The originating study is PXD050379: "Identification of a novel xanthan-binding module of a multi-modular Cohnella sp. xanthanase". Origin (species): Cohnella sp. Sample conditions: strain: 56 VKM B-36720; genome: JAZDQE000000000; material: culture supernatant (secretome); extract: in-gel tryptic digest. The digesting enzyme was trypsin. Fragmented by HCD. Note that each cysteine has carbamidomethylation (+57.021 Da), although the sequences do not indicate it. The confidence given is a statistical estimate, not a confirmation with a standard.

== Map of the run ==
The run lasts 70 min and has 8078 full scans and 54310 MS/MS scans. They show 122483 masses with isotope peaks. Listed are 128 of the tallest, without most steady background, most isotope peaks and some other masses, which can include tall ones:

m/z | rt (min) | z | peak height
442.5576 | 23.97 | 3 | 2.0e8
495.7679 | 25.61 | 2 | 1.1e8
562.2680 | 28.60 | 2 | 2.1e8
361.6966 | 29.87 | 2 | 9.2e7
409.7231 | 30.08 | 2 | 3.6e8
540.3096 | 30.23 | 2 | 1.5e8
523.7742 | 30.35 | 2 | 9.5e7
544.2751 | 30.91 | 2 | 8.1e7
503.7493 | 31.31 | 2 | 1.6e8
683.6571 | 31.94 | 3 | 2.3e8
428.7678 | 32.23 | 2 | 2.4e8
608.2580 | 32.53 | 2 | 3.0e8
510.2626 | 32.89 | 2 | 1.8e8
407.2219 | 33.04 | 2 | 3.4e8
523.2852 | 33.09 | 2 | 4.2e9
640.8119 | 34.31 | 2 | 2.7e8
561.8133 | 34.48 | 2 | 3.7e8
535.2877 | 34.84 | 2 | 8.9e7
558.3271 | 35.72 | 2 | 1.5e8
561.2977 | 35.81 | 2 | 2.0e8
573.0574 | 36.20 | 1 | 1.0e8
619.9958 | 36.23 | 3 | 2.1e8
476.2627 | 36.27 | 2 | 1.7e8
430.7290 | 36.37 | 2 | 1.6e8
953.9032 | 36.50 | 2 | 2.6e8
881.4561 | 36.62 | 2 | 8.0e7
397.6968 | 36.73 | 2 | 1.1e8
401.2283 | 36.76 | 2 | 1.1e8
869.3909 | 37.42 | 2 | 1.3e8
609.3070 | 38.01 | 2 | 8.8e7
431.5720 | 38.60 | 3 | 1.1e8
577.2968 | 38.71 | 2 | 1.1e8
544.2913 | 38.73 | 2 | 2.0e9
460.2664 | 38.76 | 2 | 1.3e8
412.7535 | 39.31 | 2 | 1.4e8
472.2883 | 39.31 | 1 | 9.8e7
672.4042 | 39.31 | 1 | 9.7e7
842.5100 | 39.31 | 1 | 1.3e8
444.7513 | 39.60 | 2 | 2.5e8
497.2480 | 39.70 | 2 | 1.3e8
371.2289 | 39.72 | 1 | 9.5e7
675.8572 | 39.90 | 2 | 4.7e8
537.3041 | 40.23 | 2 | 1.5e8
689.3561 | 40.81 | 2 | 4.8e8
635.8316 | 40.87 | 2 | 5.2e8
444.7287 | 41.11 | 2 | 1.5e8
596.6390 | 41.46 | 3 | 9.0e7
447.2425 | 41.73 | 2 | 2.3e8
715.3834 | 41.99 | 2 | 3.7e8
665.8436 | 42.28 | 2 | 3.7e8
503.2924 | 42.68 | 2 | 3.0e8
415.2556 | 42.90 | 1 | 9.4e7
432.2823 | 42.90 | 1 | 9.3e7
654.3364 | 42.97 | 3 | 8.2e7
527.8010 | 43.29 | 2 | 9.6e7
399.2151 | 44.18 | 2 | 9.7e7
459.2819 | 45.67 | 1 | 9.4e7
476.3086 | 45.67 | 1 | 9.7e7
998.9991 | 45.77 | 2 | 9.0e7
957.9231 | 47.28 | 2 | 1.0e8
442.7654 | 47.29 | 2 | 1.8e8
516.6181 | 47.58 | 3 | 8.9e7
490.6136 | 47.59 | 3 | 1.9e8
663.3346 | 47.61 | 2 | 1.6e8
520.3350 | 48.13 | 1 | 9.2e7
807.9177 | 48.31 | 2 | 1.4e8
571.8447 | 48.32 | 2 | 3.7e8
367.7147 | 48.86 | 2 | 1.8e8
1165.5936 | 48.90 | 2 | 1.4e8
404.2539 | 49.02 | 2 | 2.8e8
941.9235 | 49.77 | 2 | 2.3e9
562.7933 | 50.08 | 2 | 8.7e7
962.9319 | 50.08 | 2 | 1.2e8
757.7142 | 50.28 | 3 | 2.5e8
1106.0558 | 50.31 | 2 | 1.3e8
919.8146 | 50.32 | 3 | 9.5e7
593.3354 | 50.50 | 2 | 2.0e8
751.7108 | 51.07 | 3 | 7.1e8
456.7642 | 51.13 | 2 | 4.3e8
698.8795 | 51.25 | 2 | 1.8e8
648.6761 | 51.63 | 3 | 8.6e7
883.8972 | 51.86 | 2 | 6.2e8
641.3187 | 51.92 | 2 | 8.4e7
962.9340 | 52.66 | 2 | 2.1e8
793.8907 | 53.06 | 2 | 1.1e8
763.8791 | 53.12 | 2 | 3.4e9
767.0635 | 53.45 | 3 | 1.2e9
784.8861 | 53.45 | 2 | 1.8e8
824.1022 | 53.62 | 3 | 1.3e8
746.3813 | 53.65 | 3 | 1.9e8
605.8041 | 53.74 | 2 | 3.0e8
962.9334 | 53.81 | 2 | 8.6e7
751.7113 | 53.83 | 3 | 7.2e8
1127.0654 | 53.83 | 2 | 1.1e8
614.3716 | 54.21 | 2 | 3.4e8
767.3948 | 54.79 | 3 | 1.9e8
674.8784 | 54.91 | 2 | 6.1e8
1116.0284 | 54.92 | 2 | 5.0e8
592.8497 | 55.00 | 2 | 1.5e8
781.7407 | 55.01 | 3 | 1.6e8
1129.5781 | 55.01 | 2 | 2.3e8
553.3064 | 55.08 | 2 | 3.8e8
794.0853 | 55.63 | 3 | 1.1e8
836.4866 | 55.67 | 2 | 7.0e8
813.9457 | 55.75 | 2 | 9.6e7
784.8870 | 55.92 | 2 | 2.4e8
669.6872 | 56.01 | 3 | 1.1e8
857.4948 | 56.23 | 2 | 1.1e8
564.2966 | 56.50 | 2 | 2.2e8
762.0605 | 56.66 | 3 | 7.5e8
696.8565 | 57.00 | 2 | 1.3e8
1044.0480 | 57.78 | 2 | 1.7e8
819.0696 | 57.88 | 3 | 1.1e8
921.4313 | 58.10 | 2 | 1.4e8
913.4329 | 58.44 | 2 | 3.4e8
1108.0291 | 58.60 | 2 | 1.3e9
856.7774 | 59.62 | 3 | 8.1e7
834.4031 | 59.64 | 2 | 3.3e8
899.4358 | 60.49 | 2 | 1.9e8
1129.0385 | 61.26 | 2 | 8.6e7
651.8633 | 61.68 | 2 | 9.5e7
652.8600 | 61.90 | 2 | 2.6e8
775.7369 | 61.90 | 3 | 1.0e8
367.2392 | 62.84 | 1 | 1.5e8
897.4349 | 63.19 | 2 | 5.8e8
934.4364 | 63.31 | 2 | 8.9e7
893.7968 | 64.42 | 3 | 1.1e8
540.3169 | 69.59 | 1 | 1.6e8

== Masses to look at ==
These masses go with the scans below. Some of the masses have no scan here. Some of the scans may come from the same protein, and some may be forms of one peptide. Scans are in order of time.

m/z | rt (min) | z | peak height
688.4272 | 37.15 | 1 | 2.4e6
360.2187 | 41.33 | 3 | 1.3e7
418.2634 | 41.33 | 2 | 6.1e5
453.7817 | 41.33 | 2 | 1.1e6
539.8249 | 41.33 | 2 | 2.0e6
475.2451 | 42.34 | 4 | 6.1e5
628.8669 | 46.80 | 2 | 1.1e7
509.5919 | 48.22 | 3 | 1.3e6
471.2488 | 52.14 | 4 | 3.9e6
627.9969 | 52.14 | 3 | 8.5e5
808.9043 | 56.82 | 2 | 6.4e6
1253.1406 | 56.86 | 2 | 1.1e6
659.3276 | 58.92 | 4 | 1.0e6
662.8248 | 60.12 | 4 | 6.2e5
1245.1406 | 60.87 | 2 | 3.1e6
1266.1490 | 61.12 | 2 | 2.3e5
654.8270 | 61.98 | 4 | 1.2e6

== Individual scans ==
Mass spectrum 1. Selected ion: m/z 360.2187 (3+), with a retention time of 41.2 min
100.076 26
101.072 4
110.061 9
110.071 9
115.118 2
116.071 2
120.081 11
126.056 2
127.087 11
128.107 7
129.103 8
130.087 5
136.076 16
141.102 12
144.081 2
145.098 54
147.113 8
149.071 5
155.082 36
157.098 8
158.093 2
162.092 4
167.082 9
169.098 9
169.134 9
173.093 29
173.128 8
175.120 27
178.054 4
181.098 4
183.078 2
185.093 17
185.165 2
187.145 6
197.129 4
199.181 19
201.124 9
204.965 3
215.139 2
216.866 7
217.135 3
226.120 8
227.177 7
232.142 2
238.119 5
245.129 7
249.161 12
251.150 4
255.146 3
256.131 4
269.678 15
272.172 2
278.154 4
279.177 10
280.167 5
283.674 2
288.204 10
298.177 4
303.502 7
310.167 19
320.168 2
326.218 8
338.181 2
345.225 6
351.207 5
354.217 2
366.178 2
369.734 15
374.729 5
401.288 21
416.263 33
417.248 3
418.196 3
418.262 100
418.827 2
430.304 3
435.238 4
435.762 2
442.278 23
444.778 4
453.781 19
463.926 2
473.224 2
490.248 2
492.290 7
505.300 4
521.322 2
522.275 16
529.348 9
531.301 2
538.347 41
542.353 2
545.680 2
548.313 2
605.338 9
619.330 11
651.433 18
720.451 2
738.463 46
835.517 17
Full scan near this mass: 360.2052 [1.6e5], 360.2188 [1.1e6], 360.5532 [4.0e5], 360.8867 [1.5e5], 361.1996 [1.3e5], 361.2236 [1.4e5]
Matched peaks: imm(H) (110.071); int(AP-CO) (141.102); a2 (145.098); b2-H2O (155.082); int(PS-CO) (157.098); y1-NH3 (158.093); int(PS-H2O) (167.082); int(AP) (169.098); b2 (173.093); int(SI-CO) (173.128); y1 (175.120); int(PS) (185.093); int(LI-CO) (199.181); int(SI) (201.124); b3-H2O (226.120); int(LI) (227.177); int(APS-H2O) (238.119); int(IH) (251.150); int(APS) (256.131); y4^2 (269.678); y7^3 (279.177); int(PSI-H2O) (280.167); y2 (288.204); int(PSI) (298.177); y5^2 (326.218); int(SIH) (338.181); prec-H2O^3 (354.217); y6^2 (369.734); y3 (401.288); y7^2 (418.262); int(PSIH) (435.238); y8-H2O^2 (444.778); y8^2 (453.781); y4-NH3 (521.322); y4 (538.347); y5 (651.433); y6-H2O (720.451); y6 (738.463); y7 (835.517)
Top candidate: ATAPSIHLIR
P(correct): 99%
Source protein: Stage IV sporulation protein A (spoIVA, A0ABT6TF68, Cohnella hashimotonis)

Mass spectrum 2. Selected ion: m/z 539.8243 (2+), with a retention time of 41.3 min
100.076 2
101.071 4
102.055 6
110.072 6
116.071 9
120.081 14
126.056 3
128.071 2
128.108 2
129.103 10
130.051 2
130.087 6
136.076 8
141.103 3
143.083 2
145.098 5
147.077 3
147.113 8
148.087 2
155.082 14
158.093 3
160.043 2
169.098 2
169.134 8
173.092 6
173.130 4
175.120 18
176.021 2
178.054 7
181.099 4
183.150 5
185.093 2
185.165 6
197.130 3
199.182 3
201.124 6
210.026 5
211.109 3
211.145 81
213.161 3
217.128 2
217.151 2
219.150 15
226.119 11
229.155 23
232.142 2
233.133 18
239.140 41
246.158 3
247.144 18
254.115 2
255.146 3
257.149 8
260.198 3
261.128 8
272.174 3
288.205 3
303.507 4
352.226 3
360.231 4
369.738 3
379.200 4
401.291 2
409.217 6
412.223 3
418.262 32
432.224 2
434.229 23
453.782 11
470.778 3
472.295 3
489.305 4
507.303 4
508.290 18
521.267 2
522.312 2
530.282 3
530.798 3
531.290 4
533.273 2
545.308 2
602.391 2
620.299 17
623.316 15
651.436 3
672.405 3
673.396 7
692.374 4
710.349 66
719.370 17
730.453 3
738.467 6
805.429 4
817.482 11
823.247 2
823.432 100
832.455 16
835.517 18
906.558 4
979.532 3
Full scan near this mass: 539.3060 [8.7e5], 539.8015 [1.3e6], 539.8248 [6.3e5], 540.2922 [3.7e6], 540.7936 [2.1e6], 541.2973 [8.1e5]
Same neutral mass as scan 1, at another charge and at about the same time. Recurring here: that scan's y2, y3, y5, y6, y6^2, y7, y7^2 and y8^2.
Matched peaks: imm(H) (110.072); a2 (145.098); b2-H2O (155.082); y1-NH3 (158.093); b2 (173.092); y1 (175.120); b3-H2O (226.119); y2 (288.205); y6^2 (369.738); y3 (401.291); y7^2 (418.262); y8^2 (453.782); y5 (651.436); y6 (738.467); y7 (835.517); y8 (906.558)
Top candidate: ATAPSIHLIR
P(correct): 99%
Source protein: Stage IV sporulation protein A (spoIVA, A0ABT6TF68, Cohnella hashimotonis)

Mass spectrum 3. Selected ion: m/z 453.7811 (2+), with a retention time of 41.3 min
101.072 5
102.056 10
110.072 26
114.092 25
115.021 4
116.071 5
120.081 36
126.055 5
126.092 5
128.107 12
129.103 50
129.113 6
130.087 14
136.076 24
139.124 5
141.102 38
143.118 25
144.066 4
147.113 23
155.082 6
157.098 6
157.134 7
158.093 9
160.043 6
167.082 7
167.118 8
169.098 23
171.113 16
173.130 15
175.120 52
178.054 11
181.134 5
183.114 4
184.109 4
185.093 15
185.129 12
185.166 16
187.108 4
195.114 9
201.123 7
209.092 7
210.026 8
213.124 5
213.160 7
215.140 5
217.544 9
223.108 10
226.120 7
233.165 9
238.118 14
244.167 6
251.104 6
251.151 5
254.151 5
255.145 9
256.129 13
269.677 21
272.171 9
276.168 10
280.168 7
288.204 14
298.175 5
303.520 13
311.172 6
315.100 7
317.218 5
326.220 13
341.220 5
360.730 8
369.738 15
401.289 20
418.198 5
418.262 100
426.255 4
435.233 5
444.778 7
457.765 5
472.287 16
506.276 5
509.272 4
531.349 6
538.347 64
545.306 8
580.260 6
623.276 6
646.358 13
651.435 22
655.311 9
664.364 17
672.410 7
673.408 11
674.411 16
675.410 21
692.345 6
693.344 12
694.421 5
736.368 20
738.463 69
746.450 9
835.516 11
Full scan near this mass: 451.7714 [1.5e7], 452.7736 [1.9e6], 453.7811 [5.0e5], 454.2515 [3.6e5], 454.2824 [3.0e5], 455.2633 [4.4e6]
Against scan 2, the neutral mass is about 172.09 Da lighter. The two peak together, so the shorter may have broken off the longer in the ion source. Recurring here: that scan's y1, y2, y3, y5, y6, y6^2, y7 and y7^2.
Matched peaks: imm(H) (110.072); imm(R) (129.113); a2 (141.102); int(PS-CO) (157.098); y1-NH3 (158.093); int(PS-H2O) (167.082); b2 (169.098); int(SI-CO) (173.130); y1 (175.120); int(SI-H2O) (183.114); int(PS) (185.093); int(SI) (201.123); b3-H2O (238.118); int(IH) (251.151); b3 (256.129); y4^2 (269.677); int(PSI-H2O) (280.168); y2 (288.204); int(PSI) (298.175); y5^2 (326.220); y6-H2O^2 (360.730); y6^2 (369.738); y3 (401.289); y7^2 (418.262); int(PSIH) (435.233); prec-H2O^2 (444.778); b5 (506.276); y4 (538.347); y5 (651.435); y6 (738.463); y7 (835.516)
Top candidate: APSIHLIR
P(correct): 99%
Source protein: Stage IV sporulation protein A (spoIVA, A0ABT6TF68, Cohnella hashimotonis)

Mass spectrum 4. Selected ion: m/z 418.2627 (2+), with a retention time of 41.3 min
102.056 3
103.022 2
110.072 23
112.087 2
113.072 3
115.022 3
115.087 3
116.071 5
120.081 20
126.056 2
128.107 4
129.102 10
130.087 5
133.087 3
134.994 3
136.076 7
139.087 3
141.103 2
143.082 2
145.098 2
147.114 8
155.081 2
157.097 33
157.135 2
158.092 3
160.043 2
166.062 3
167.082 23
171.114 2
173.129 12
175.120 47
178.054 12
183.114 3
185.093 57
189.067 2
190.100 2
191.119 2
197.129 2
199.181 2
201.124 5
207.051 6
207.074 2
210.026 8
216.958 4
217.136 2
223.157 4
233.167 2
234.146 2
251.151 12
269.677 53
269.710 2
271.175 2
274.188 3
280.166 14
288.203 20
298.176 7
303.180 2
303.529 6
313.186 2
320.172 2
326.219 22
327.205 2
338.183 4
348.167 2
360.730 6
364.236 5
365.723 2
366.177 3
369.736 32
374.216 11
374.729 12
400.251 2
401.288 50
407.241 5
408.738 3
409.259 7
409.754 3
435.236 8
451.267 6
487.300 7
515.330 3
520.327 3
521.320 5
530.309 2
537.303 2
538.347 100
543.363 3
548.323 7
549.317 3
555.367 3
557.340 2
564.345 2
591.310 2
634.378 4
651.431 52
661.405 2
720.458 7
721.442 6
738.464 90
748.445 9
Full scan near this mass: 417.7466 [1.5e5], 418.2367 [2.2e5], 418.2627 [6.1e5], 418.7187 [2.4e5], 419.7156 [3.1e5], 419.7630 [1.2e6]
Relative to scan 3, the neutral mass is about 71.04 Da lighter. The two peak together, so the shorter may have broken off the longer in the ion source. Shared peaks include that scan's y2, y3, y4, y4^2, y5, y5^2, y6 and y6^2. Shifted by that mass: scan 3's b3 to 185.093 (b2 here), b5 to 435.236 (b4 here).
Matched peaks: imm(H) (110.072); imm(R-NH3) (112.087); a2 (157.097); y1-NH3 (158.092); b2-H2O (167.082); int(SI-CO) (173.129); y1 (175.120); int(SI-H2O) (183.114); b2 (185.093); int(SI) (201.124); int(IH-CO) (223.157); int(IH) (251.151); y4^2 (269.677); y2-NH3 (271.175); b3-H2O (280.166); y2 (288.203); b3 (298.176); int(SIH-H2O) (320.172); y5^2 (326.219); int(SIH) (338.183); y6-H2O^2 (360.730); int(IHL) (364.236); y6^2 (369.736); y3 (401.288); a4 (407.241); prec-H2O^2 (409.259); b4 (435.236); int(SIHL) (451.267); a5 (520.327); y4-NH3 (521.320); b5-H2O (530.309); y4 (538.347); b5 (548.323); y5 (651.431); b6 (661.405); y6-H2O (720.458); y6-NH3 (721.442); y6 (738.464)
Top candidate: PSIHLIR
P(correct): 99%
Source protein: Stage IV sporulation protein A (spoIVA, A0ABT6TF68, Cohnella hashimotonis)

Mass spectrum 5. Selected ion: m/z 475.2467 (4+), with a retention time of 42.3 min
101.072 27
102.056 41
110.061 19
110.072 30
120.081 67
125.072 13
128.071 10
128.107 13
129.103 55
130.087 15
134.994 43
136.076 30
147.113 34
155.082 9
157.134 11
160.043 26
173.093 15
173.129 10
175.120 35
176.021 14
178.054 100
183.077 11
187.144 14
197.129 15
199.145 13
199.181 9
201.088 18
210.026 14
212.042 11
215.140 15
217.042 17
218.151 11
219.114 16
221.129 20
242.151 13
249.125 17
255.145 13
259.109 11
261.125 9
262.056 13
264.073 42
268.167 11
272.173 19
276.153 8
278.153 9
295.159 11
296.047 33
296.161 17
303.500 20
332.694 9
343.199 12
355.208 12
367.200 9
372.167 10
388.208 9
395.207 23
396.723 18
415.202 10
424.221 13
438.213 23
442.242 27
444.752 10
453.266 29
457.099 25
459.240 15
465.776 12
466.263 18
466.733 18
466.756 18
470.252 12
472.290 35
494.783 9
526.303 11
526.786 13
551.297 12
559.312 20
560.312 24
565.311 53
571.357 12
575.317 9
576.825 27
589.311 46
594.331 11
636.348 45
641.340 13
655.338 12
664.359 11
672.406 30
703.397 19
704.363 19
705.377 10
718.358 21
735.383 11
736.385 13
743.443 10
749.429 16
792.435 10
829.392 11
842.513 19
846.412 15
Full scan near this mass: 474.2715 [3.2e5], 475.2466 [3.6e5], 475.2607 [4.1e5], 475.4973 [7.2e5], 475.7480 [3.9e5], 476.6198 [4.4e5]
Matched peaks: imm(Q) (101.072); imm(E) (102.056); imm(H) (110.072); imm(F) (120.081); y1-H2O (129.103); y1-NH3 (130.087); y1 (147.113); y2 (218.151); b5^2 (276.153); y5^2 (295.159); b6^2 (332.694); y3 (355.208); int(FSH) (372.167); b7-NH3^2 (388.208); b7^2 (396.723); y7-NH3^2 (415.202); b4 (438.213); y4 (442.242); b8-NH3^2 (444.752); b8^2 (453.266); b9^2 (526.786); b5 (551.297); y5 (589.311); b11^2 (655.338); y6 (718.358); b7 (792.435); y7-NH3 (829.392); y7 (846.412)
Top candidate: GKDHLLQLM(+15.99)QEFSHAK
P(correct): 99%
Source protein: Stage IV sporulation protein A (spoIVA, A0ABT6TF68, Cohnella hashimotonis)

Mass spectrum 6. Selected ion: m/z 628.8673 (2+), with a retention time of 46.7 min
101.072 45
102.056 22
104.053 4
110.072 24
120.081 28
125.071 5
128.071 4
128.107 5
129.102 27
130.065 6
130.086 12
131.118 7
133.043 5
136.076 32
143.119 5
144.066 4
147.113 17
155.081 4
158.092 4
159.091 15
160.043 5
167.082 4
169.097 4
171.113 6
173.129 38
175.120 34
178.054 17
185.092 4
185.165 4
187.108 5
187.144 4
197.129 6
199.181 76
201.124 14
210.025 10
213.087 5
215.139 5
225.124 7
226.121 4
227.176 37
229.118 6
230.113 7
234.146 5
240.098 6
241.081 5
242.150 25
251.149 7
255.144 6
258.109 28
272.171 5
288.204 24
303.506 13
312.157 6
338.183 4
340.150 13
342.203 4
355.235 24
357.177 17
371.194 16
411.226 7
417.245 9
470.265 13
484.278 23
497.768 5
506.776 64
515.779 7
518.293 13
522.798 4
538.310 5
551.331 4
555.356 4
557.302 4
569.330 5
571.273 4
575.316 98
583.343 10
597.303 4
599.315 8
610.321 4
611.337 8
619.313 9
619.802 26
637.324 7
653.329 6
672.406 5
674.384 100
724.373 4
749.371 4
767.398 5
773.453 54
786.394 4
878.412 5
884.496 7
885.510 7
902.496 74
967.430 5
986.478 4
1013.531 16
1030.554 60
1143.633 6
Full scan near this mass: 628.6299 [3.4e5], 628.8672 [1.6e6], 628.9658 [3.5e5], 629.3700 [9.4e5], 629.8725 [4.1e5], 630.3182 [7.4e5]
Matched peaks: imm(Q) (101.072); imm(E) (102.056); y1-NH3 (158.092); y1 (175.120); a2 (199.181); int(EV-CO) (201.124); b2 (227.176); int(EV) (229.118); int(QE-CO) (230.113); int(QE-H2O) (240.098); int(LQ) (242.150); int(QE) (258.109); y2 (288.204); b3 (355.235); int(QEV) (357.177); int(LQE) (371.194); y3 (417.245); int(LQEV) (470.265); b4 (484.278); y9-H2O^2 (506.776); y9^2 (515.779); y4 (518.293); y5-H2O (557.302); y5 (575.316); b5 (583.343); y6 (674.384); y7 (773.453); y8-H2O (884.496); y8 (902.496); y9-NH3 (1013.531); y9 (1030.554); y10 (1143.633)
Top candidate: ILQEVVGTEIR
P(correct): 99%
Source protein: Stage IV sporulation protein A (spoIVA, A0ABT6TF68, Cohnella hashimotonis)

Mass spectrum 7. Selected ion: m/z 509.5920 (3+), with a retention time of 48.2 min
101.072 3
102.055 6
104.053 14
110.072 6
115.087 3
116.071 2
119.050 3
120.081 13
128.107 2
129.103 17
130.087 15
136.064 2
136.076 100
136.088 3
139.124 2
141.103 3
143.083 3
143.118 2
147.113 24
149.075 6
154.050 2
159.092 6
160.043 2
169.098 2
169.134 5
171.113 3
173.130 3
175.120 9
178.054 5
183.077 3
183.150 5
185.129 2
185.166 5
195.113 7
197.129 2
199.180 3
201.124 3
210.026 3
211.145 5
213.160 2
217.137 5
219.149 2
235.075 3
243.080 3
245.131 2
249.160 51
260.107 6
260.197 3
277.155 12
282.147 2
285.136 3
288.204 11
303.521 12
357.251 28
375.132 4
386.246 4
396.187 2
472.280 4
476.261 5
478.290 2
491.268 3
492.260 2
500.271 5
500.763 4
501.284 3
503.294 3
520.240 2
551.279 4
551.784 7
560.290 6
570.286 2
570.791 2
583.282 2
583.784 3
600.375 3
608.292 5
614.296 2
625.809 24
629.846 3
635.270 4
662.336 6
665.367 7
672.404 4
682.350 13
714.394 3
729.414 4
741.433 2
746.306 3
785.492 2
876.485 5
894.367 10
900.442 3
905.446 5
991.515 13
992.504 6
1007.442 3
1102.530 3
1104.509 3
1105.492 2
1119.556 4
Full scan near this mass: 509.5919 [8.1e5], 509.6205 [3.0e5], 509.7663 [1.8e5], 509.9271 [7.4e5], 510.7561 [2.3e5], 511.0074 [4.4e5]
Matched peaks: imm(Q) (101.072); imm(E) (102.055); imm(M) (104.053); imm(F) (120.081); y1-H2O (129.103); y1-NH3 (130.087); imm(Y) (136.076); y1 (147.113); int(PI-CO) (183.150); int(PI) (211.145); int(LM-CO) (217.137); int(LM) (245.131); a2 (249.160); int(MQ) (260.107); y2 (260.197); b2 (277.155); y3 (357.251); int(MQD) (375.132); y4 (472.280); int(DFEK) (520.240); y9-H2O^2 (551.279); y9-NH3^2 (551.784); y9^2 (560.290); y5 (600.375); y10^2 (625.809); y11^2 (682.350); y6 (729.414); y7 (876.485); y8 (991.515); y9-NH3 (1102.530); y9 (1119.556)
Top candidate: YLMQDFEKDPIK
P(correct): 99%
Source protein: Stage IV sporulation protein A (spoIVA, A0ABT6TF68, Cohnella hashimotonis)

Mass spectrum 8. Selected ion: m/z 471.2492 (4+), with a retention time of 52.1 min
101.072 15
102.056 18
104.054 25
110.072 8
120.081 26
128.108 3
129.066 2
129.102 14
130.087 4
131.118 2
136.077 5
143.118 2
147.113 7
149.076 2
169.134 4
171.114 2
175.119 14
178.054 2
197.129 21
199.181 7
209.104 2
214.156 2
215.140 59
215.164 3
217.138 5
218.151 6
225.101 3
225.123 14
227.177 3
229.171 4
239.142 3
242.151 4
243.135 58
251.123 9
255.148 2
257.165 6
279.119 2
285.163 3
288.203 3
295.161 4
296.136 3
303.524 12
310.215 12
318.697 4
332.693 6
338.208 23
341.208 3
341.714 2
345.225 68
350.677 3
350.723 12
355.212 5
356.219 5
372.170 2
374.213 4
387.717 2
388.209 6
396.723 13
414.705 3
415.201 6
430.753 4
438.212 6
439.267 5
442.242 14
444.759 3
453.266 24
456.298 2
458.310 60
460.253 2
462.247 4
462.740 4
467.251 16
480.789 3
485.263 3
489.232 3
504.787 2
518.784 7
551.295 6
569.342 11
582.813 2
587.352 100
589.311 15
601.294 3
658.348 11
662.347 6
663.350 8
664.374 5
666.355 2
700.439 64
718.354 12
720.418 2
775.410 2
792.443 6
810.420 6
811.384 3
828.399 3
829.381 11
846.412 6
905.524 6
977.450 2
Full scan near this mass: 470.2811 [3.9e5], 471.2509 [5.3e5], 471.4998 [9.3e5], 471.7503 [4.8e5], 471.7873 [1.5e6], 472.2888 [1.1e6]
Against scan 5, this peptide measures about 15.99 Da lighter. Shared peaks include that scan's y1, y2, y3, y4, y5, y5^2, y6 and y7. Shifted by that mass, divided by the ion's charge: scan 5's b9^2 to 518.784.
Matched peaks: imm(Q) (101.072); imm(E) (102.056); imm(M) (104.054); imm(H) (110.072); imm(F) (120.081); y1-H2O (129.102); y1-NH3 (130.087); y1 (147.113); y2 (218.151); y5^2 (295.161); int(SHA) (296.136); b6^2 (332.693); y6-H2O^2 (350.677); y3 (355.212); int(FSH) (372.170); b7-H2O^2 (387.717); b7-NH3^2 (388.209); b7^2 (396.723); y7-H2O^2 (414.705); y7-NH3^2 (415.201); b4 (438.212); y4 (442.242); b8-NH3^2 (444.759); b8^2 (453.266); y8^2 (489.232); b9^2 (518.784); b5 (551.295); b10^2 (582.813); y5 (589.311); y10-NH3^2 (601.294); b6 (664.374); y6 (718.354); b7-NH3 (775.410); b7 (792.443); y7-H2O (828.399); y7-NH3 (829.381); y7 (846.412); b8 (905.524); y8 (977.450)
Top candidate: GKDHLLQLMQEFSHAK
P(correct): 99%
Source protein: Stage IV sporulation protein A (spoIVA, A0ABT6TF68, Cohnella hashimotonis)

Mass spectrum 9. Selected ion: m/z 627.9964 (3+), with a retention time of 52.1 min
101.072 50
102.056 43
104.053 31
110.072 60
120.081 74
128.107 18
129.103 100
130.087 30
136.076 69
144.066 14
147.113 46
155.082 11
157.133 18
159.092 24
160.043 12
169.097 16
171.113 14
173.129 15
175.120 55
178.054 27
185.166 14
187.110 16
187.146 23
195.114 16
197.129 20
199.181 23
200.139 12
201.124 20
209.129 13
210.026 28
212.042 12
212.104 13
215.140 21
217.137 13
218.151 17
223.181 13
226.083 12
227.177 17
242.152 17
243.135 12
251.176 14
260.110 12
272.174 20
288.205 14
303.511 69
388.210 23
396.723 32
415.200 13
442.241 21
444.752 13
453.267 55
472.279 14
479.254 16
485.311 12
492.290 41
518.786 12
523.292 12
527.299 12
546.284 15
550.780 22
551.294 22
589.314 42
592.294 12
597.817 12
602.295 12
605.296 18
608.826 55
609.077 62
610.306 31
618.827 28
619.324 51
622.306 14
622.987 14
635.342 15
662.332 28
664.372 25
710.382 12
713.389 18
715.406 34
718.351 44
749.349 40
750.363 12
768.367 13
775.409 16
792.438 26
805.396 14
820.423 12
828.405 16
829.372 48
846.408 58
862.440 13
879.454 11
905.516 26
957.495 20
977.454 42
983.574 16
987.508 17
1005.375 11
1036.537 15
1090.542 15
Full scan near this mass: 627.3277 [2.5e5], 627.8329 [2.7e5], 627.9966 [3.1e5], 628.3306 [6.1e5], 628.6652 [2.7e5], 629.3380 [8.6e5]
The same neutral mass as scan 8, in a different charge state and at about the same time. The peaks in common include scan 8's b9^2, y1, y2, y4, y5, y6, y7 and y8.
Matched peaks: imm(Q) (101.072); imm(E) (102.056); imm(M) (104.053); imm(H) (110.072); imm(F) (120.081); y1-H2O (129.103); y1-NH3 (130.087); y1 (147.113); b2-NH3 (169.097); y2-H2O (200.139); y2-NH3 (201.124); y2 (218.151); b7-NH3^2 (388.210); b7^2 (396.723); y7-NH3^2 (415.200); y4 (442.241); b8-NH3^2 (444.752); b8^2 (453.267); int(HLLQ) (492.290); b9^2 (518.786); b5 (551.294); y5 (589.314); b6 (664.372); y6 (718.351); b7-NH3 (775.409); b7 (792.438); y7-H2O (828.405); y7-NH3 (829.372); y7 (846.408); b8 (905.516); y8 (977.454); y9 (1090.542)
Top candidate: GKDHLLQLMQEFSHAK
P(correct): 99%
Source protein: Stage IV sporulation protein A (spoIVA, A0ABT6TF68, Cohnella hashimotonis)

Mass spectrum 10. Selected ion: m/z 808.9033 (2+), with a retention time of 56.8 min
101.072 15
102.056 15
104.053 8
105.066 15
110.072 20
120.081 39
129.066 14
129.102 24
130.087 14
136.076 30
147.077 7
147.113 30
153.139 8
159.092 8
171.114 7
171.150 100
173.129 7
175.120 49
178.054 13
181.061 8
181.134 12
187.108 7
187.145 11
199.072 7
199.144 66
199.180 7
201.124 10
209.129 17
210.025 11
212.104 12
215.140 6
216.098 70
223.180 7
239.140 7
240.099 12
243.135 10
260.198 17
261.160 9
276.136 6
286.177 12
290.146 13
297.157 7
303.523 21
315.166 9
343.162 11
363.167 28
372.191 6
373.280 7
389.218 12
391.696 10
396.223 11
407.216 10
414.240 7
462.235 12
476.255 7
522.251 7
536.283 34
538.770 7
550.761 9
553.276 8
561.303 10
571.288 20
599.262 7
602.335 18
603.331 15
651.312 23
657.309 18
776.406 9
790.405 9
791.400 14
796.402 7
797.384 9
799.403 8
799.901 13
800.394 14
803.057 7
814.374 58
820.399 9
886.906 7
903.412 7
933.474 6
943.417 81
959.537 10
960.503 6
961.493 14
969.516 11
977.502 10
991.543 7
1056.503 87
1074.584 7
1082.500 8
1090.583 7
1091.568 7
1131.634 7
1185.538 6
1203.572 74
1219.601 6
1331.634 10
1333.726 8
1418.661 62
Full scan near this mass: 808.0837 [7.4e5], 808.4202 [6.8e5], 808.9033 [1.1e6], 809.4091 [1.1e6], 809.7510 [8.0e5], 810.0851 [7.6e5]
Matched peaks: imm(Q) (101.072); imm(E) (102.056); imm(F) (120.081); imm(Y) (136.076); a2 (171.150); y1 (175.120); b2-H2O (181.134); int(VS) (187.108); b2 (199.144); int(LE-CO) (215.140); int(SQ) (216.098); int(LE) (243.135); int(FL) (261.160); int(QF) (276.136); b3 (286.177); y2 (290.146); int(VSQ-H2O) (297.157); int(VSQ) (315.166); int(SQF) (363.167); y3-NH3 (372.191); y3 (389.218); b4-H2O (396.223); b4 (414.240); int(VSQF) (462.235); y4 (536.283); b5 (561.303); y5 (651.312); y10-H2O^2 (657.309); prec-H2O^2 (799.901); prec-NH3^2 (800.394); y6 (814.374); y7 (943.417); y8 (1056.503); y9 (1203.572); y10 (1331.634); y11 (1418.661)
Top candidate: VVSQFLEYDFVDR
P(correct): 99%
Source protein: Stage IV sporulation protein A (spoIVA, A0ABT6TF68, Cohnella hashimotonis)

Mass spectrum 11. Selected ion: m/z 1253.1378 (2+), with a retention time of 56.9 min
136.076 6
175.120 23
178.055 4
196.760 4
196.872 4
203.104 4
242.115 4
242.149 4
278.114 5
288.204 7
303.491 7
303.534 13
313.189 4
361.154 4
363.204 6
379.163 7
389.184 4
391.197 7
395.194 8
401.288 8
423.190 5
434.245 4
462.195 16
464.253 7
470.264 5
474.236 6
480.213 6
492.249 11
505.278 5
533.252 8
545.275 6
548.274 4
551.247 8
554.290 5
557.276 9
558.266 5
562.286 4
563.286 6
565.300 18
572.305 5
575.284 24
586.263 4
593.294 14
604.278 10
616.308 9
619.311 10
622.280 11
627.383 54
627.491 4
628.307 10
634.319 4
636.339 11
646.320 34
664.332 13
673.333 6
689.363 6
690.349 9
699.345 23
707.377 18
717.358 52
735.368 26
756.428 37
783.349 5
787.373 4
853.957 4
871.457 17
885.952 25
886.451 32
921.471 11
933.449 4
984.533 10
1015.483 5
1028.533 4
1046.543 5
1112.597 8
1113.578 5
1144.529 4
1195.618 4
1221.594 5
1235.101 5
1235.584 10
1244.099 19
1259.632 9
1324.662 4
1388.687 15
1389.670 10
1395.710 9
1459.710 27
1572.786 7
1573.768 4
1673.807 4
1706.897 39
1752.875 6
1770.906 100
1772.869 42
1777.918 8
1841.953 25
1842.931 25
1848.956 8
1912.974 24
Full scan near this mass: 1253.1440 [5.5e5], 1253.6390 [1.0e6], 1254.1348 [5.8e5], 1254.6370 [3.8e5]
Matched peaks: imm(Y) (136.076); y1 (175.120); b2 (203.104); b3-H2O (242.115); int(QL) (242.149); int(GYG) (278.114); y2 (288.204); int(GIAA) (313.189); int(TGYG) (379.163); int(M(+15.99)QL) (389.184); int(GYGI) (391.197); a4 (395.194); y3 (401.288); b4 (423.190); b5-H2O (462.195); b5 (480.213); a6 (565.300); b6-H2O (575.284); b6 (593.294); y5 (627.383); a7 (636.339); b7-H2O (646.320); b7 (664.332); a8 (707.377); b8-H2O (717.358); b8 (735.368); y6 (756.428); y15-CH4SO^2 (853.957); y7 (871.457); y15^2 (885.952); y15^2 13C (886.451); y16^2 (921.471); y8 (984.533); b11-H2O (1028.533); b11 (1046.543); y9 (1112.597); y10 (1259.632); y11 (1388.687); y12-CH4SO (1395.710); y12 (1459.710); y13 (1572.786); y15-CH4SO (1706.897); y15-H2O (1752.875); y15 (1770.906); y16 (1841.953); y17 (1912.974)
Top candidate: TTGYGIAAPTLAEM(+15.99)QLDEPELIR
P(correct): 99%
Source protein: Stage IV sporulation protein A (spoIVA, A0ABT6TF68, Cohnella hashimotonis)

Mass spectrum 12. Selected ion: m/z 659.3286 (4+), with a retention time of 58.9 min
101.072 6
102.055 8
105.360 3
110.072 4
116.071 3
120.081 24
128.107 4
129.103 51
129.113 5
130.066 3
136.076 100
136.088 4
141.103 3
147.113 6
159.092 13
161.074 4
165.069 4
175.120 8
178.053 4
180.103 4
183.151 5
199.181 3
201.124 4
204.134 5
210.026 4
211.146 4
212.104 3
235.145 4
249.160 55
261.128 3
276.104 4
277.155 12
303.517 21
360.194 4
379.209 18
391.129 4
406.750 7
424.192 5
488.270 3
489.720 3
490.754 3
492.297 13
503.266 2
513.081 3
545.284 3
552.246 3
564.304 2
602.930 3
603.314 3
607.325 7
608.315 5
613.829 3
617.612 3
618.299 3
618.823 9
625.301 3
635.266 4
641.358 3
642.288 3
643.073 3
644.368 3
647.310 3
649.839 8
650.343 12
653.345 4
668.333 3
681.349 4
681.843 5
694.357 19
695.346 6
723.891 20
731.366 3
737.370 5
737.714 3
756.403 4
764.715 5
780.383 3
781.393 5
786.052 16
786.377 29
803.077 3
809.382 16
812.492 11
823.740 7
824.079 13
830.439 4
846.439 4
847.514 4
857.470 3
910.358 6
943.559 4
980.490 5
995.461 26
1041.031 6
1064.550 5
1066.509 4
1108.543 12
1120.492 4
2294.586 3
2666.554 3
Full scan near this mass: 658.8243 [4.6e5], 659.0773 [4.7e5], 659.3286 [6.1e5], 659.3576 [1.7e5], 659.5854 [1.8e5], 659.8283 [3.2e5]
Matched peaks: imm(Q) (101.072); imm(E) (102.055); imm(F) (120.081); imm(R) (129.113); imm(Y) (136.076); imm(W) (159.092); y1 (175.120); int(PI-CO) (183.151); int(PI) (211.146); a2 (249.160); int(LM(+15.99)) (261.128); int(M(+15.99)Q) (276.104); b2 (277.155); b3-CH4SO (360.194); y3 (379.209); int(M(+15.99)QD) (391.129); b3 (424.192); y8-NH3^2 (489.720); y4 (492.297); b4 (552.246); y5 (607.325); y10^2 (618.823); b10^2 (642.288); y6 (694.357); y12^2 (723.891); y13^2 (781.393); y19^3 (786.052); y7 (809.382); y20^3 (823.740); y20^3 13C (824.079); y8 (995.461); y17^2 (1041.031); y9 (1108.543)
Top candidate: YLM(+15.99)QDFEKDPIKIWDSDIFGR picked at isotope +2
P(correct): 99%
Source protein: Stage IV sporulation protein A (spoIVA, A0ABT6TF68, Cohnella hashimotonis)

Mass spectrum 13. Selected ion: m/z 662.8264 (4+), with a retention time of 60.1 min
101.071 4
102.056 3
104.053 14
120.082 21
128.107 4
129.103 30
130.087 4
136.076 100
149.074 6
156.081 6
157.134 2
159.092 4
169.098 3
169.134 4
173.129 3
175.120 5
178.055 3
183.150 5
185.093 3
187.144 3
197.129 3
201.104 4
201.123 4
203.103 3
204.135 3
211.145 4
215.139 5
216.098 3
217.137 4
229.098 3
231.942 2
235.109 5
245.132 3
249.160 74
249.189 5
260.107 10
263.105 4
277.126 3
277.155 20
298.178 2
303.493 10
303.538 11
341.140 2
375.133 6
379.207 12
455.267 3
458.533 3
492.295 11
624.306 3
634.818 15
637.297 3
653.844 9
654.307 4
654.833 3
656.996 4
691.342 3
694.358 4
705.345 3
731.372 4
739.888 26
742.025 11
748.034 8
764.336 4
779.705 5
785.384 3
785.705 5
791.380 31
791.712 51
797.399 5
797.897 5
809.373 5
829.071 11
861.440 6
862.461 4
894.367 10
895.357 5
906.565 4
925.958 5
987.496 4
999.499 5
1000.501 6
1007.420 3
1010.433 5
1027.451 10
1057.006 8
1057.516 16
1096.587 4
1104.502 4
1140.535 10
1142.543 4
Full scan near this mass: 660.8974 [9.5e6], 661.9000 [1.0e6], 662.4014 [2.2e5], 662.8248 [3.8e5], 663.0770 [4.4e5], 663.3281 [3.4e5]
Matched peaks: imm(Q) (101.071); imm(E) (102.056); imm(M) (104.053); imm(F) (120.082); imm(Y) (136.076); imm(W) (159.092); y1 (175.120); int(PI-CO) (183.150); int(PI) (211.145); int(LM-CO) (217.137); int(DF-CO) (235.109); int(LM) (245.132); a2 (249.160); int(MQ) (260.107); int(DF) (263.105); b2 (277.155); int(MQD) (375.133); y3 (379.207); y4 (492.295); y10^2 (634.818); y6 (694.358); y12-NH3^2 (731.372); y12^2 (739.888); y19^3 (791.380); y19^3 13C (791.712); y13^2 (797.399); y13^2 13C (797.897); y7 (809.373); y20^3 (829.071); y14^2 (861.440); y15^2 (925.958); y16^2 (999.499); y8-NH3 (1010.433); y8 (1027.451); y17^2 (1057.006); y17^2 13C (1057.516); y9 (1140.535)
Top candidate: YLMQDFEKDPIKIW(+31.99)DSDIFGR
P(correct): 90%
Source protein: Stage IV sporulation protein A (spoIVA, A0ABT6TF68, Cohnella hashimotonis)

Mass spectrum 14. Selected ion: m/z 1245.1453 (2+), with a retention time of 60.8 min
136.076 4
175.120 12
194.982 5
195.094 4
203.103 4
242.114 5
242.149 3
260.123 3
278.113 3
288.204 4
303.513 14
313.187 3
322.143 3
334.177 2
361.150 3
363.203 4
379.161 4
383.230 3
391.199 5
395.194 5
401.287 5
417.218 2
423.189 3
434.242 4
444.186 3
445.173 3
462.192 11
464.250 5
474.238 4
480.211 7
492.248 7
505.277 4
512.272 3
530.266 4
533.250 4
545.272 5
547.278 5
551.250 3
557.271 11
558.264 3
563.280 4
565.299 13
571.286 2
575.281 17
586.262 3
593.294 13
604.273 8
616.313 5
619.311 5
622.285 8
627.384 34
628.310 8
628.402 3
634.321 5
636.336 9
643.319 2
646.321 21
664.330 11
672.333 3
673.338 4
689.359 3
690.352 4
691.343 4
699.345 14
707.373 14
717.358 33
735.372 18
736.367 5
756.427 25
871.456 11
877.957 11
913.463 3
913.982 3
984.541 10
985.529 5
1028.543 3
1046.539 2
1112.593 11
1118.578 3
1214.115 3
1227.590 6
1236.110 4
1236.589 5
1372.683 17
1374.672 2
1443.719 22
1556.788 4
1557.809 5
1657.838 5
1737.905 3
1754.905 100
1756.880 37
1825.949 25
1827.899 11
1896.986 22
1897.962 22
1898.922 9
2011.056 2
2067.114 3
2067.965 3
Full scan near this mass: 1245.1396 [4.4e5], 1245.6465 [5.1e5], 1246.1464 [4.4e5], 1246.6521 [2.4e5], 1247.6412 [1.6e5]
Against scan 11, the neutral mass is about 15.99 Da lighter. Recurring here: that scan's y1, y2, y3, y5, y6, y7, y8 and y9. Shifted by that mass, divided by the ion's charge: that scan's y11 to 1372.683, y12 to 1443.719, y13 to 1556.788, y15 to 1754.905, y15^2 to 877.957.
Matched peaks: imm(Y) (136.076); y1 (175.120); b2 (203.103); b3-H2O (242.114); int(QL) (242.149); b3 (260.123); int(GYG) (278.113); y2 (288.204); int(GIAA) (313.187); int(TGY) (322.143); int(YGI) (334.177); int(TGYG) (379.161); int(APTL) (383.230); int(GYGI) (391.199); a4 (395.194); y3 (401.287); b4 (423.189); b5-H2O (462.192); b5 (480.211); int(PTLAE) (512.272); a6 (565.299); b6-H2O (575.281); b6 (593.294); y5 (627.384); a7 (636.336); b7-H2O (646.321); b7 (664.330); a8 (707.373); b8-H2O (717.358); b8 (735.372); y6 (756.427); y7 (871.456); y15^2 (877.957); y16^2 (913.463); y8 (984.541); b11-H2O (1028.543); b11 (1046.539); y9 (1112.593); prec-H2O^2 (1236.110); y11 (1372.683); y12 (1443.719); y13 (1556.788); y14 (1657.838); y15-NH3 (1737.905); y15 (1754.905); y16 (1825.949); y17 (1896.986); y19 (2067.114)
Top candidate: TTGYGIAAPTLAEMQLDEPELIR
P(correct): 99%
Source protein: Stage IV sporulation protein A (spoIVA, A0ABT6TF68, Cohnella hashimotonis)

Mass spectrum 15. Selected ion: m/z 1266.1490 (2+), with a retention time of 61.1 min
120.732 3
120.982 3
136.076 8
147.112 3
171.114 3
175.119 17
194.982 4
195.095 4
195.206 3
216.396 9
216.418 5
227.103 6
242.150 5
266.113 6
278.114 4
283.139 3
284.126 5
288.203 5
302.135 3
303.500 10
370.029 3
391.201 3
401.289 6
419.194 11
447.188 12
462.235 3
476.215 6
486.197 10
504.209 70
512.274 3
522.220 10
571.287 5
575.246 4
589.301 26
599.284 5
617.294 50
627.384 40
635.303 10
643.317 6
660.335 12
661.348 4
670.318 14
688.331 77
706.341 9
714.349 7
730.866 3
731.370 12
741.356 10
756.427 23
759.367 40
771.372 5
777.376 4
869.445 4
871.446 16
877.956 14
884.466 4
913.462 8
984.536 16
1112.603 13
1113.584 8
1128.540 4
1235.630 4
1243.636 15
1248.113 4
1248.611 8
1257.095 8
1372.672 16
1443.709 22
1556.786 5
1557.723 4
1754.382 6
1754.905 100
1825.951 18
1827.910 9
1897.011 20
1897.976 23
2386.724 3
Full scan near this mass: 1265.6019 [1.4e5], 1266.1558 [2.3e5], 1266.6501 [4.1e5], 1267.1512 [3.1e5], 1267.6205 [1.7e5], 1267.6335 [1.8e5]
Compared with scan 14, the neutral mass is about 42.01 Da heavier. Shared peaks include that scan's y9, y11, y12, y13, y15, y15^2, y16 and y16^2. Moved by the same mass: scan 14's b3 to 302.135, b5 to 522.220, b6 to 635.303, b7 to 706.341, b8 to 777.376.
Matched peaks: imm(Y) (136.076); int(GI) (171.114); y1 (175.119); b2-H2O (227.103); int(QL) (242.150); int(GYG) (278.114); b3-H2O (284.126); y2 (288.203); b3 (302.135); int(GYGI) (391.201); y3 (401.289); b4-H2O (447.188); b5-H2O (504.209); int(PTLAE) (512.274); b5 (522.220); b6-H2O (617.294); y5 (627.384); b6 (635.303); int(PTLAEM) (643.317); b7-H2O (688.331); b7 (706.341); y6 (756.427); b8-H2O (759.367); b8 (777.376); y15-NH3^2 (869.445); y7 (871.446); y15^2 (877.956); y16^2 (913.462); y8 (984.536); y9 (1112.603); y10 (1243.636); y11 (1372.672); y12 (1443.709); y13 (1556.786); y15 (1754.905); y16 (1825.951)
Top candidate: (+42.01)-TTGYGIAAPTLAEMQLDEPELIR
P(correct): 60%
Source protein: Stage IV sporulation protein A (spoIVA, A0ABT6TF68, Cohnella hashimotonis), if the peptide is right

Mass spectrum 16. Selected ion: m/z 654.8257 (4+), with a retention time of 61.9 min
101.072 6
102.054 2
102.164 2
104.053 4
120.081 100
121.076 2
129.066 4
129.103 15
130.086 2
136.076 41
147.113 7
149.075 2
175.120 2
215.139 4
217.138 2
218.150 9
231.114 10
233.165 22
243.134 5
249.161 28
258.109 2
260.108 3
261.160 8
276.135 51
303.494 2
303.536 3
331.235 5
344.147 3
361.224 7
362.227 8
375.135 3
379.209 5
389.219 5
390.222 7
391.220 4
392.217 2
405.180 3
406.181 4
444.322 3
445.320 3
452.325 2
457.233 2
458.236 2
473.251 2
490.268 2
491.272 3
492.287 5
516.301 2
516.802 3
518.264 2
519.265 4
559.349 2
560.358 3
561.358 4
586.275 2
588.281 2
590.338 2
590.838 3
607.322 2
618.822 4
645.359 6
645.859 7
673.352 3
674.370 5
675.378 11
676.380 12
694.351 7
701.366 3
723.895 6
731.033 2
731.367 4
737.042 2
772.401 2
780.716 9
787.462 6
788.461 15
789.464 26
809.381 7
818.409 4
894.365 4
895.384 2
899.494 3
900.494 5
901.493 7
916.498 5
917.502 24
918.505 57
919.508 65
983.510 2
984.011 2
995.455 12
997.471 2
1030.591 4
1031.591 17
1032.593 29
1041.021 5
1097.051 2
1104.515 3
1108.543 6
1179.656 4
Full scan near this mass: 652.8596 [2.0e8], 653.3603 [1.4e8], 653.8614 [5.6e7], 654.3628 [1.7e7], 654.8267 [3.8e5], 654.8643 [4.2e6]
Relative to scan 13, the neutral mass is about 32.00 Da lighter. Shared peaks include scan 13's y1, y3, y4, y6 and y7. Shifted by that mass, divided by the ion's charge: scan 13's y8 to 995.455, y9 to 1108.543, y10^2 to 618.822, y12^2 to 723.895, y16^2 to 983.510.
Matched peaks: imm(Q) (101.072); imm(E) (102.054); imm(M) (104.053); imm(F) (120.081); imm(Y) (136.076); y1 (175.120); a2 (249.161); int(MQD) (375.135); y3 (379.209); int(PIKI) (452.325); y4 (492.287); y5 (607.322); y10^2 (618.822); y6 (694.351); y12^2 (723.895); y18^3 (737.042); y13-H2O^2 (772.401); y19^3 (780.716); y7 (809.381); y20^3 (818.409); y16^2 (983.510); y16^2 13C (984.011); y8 (995.455); y17^2 (1041.021); y9 (1108.543)
Top candidate: YLMQDFEKDPIKIWDSDIFGR
P(correct): 99%
Source protein: Stage IV sporulation protein A (spoIVA, A0ABT6TF68, Cohnella hashimotonis)

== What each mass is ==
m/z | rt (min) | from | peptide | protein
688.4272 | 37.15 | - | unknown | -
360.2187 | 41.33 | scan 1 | ATAPSIHLIR | spoIVA
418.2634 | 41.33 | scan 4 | PSIHLIR | spoIVA
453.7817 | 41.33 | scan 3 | APSIHLIR | spoIVA
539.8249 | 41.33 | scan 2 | ATAPSIHLIR | spoIVA
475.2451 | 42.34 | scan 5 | GKDHLLQLM(+15.99)QEFSHAK | spoIVA
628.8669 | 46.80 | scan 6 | ILQEVVGTEIR | spoIVA
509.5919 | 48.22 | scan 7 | YLMQDFEKDPIK | spoIVA
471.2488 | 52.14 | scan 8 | GKDHLLQLMQEFSHAK | spoIVA
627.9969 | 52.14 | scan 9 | GKDHLLQLMQEFSHAK | spoIVA
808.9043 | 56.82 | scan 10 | VVSQFLEYDFVDR | spoIVA
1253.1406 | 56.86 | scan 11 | TTGYGIAAPTLAEM(+15.99)QLDEPELIR | spoIVA
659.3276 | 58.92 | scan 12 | YLM(+15.99)QDFEKDPIKIWDSDIFGR picked at isotope +2 | spoIVA
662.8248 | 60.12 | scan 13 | YLMQDFEKDPIKIW(+31.99)DSDIFGR | spoIVA
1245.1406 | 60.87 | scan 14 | TTGYGIAAPTLAEMQLDEPELIR | spoIVA
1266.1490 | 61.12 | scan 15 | (+42.01)-TTGYGIAAPTLAEMQLDEPELIR (uncertain) | spoIVA, if the peptide is right
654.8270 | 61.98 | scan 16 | YLMQDFEKDPIKIWDSDIFGR | spoIVA

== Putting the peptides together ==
- Scans 1, 2, 3, 4, 5, 6, 7, 8, 9, 10, 11, 12, 13, 14 and 16: 9 peptides of Stage IV sporulation protein A (spoIVA, A0ABT6TF68, Cohnella hashimotonis). These scans cover residues 282-294, 321-347, 362-384, 395-404 and 427-447 of its 492 residues. Scan 15 may belong here too.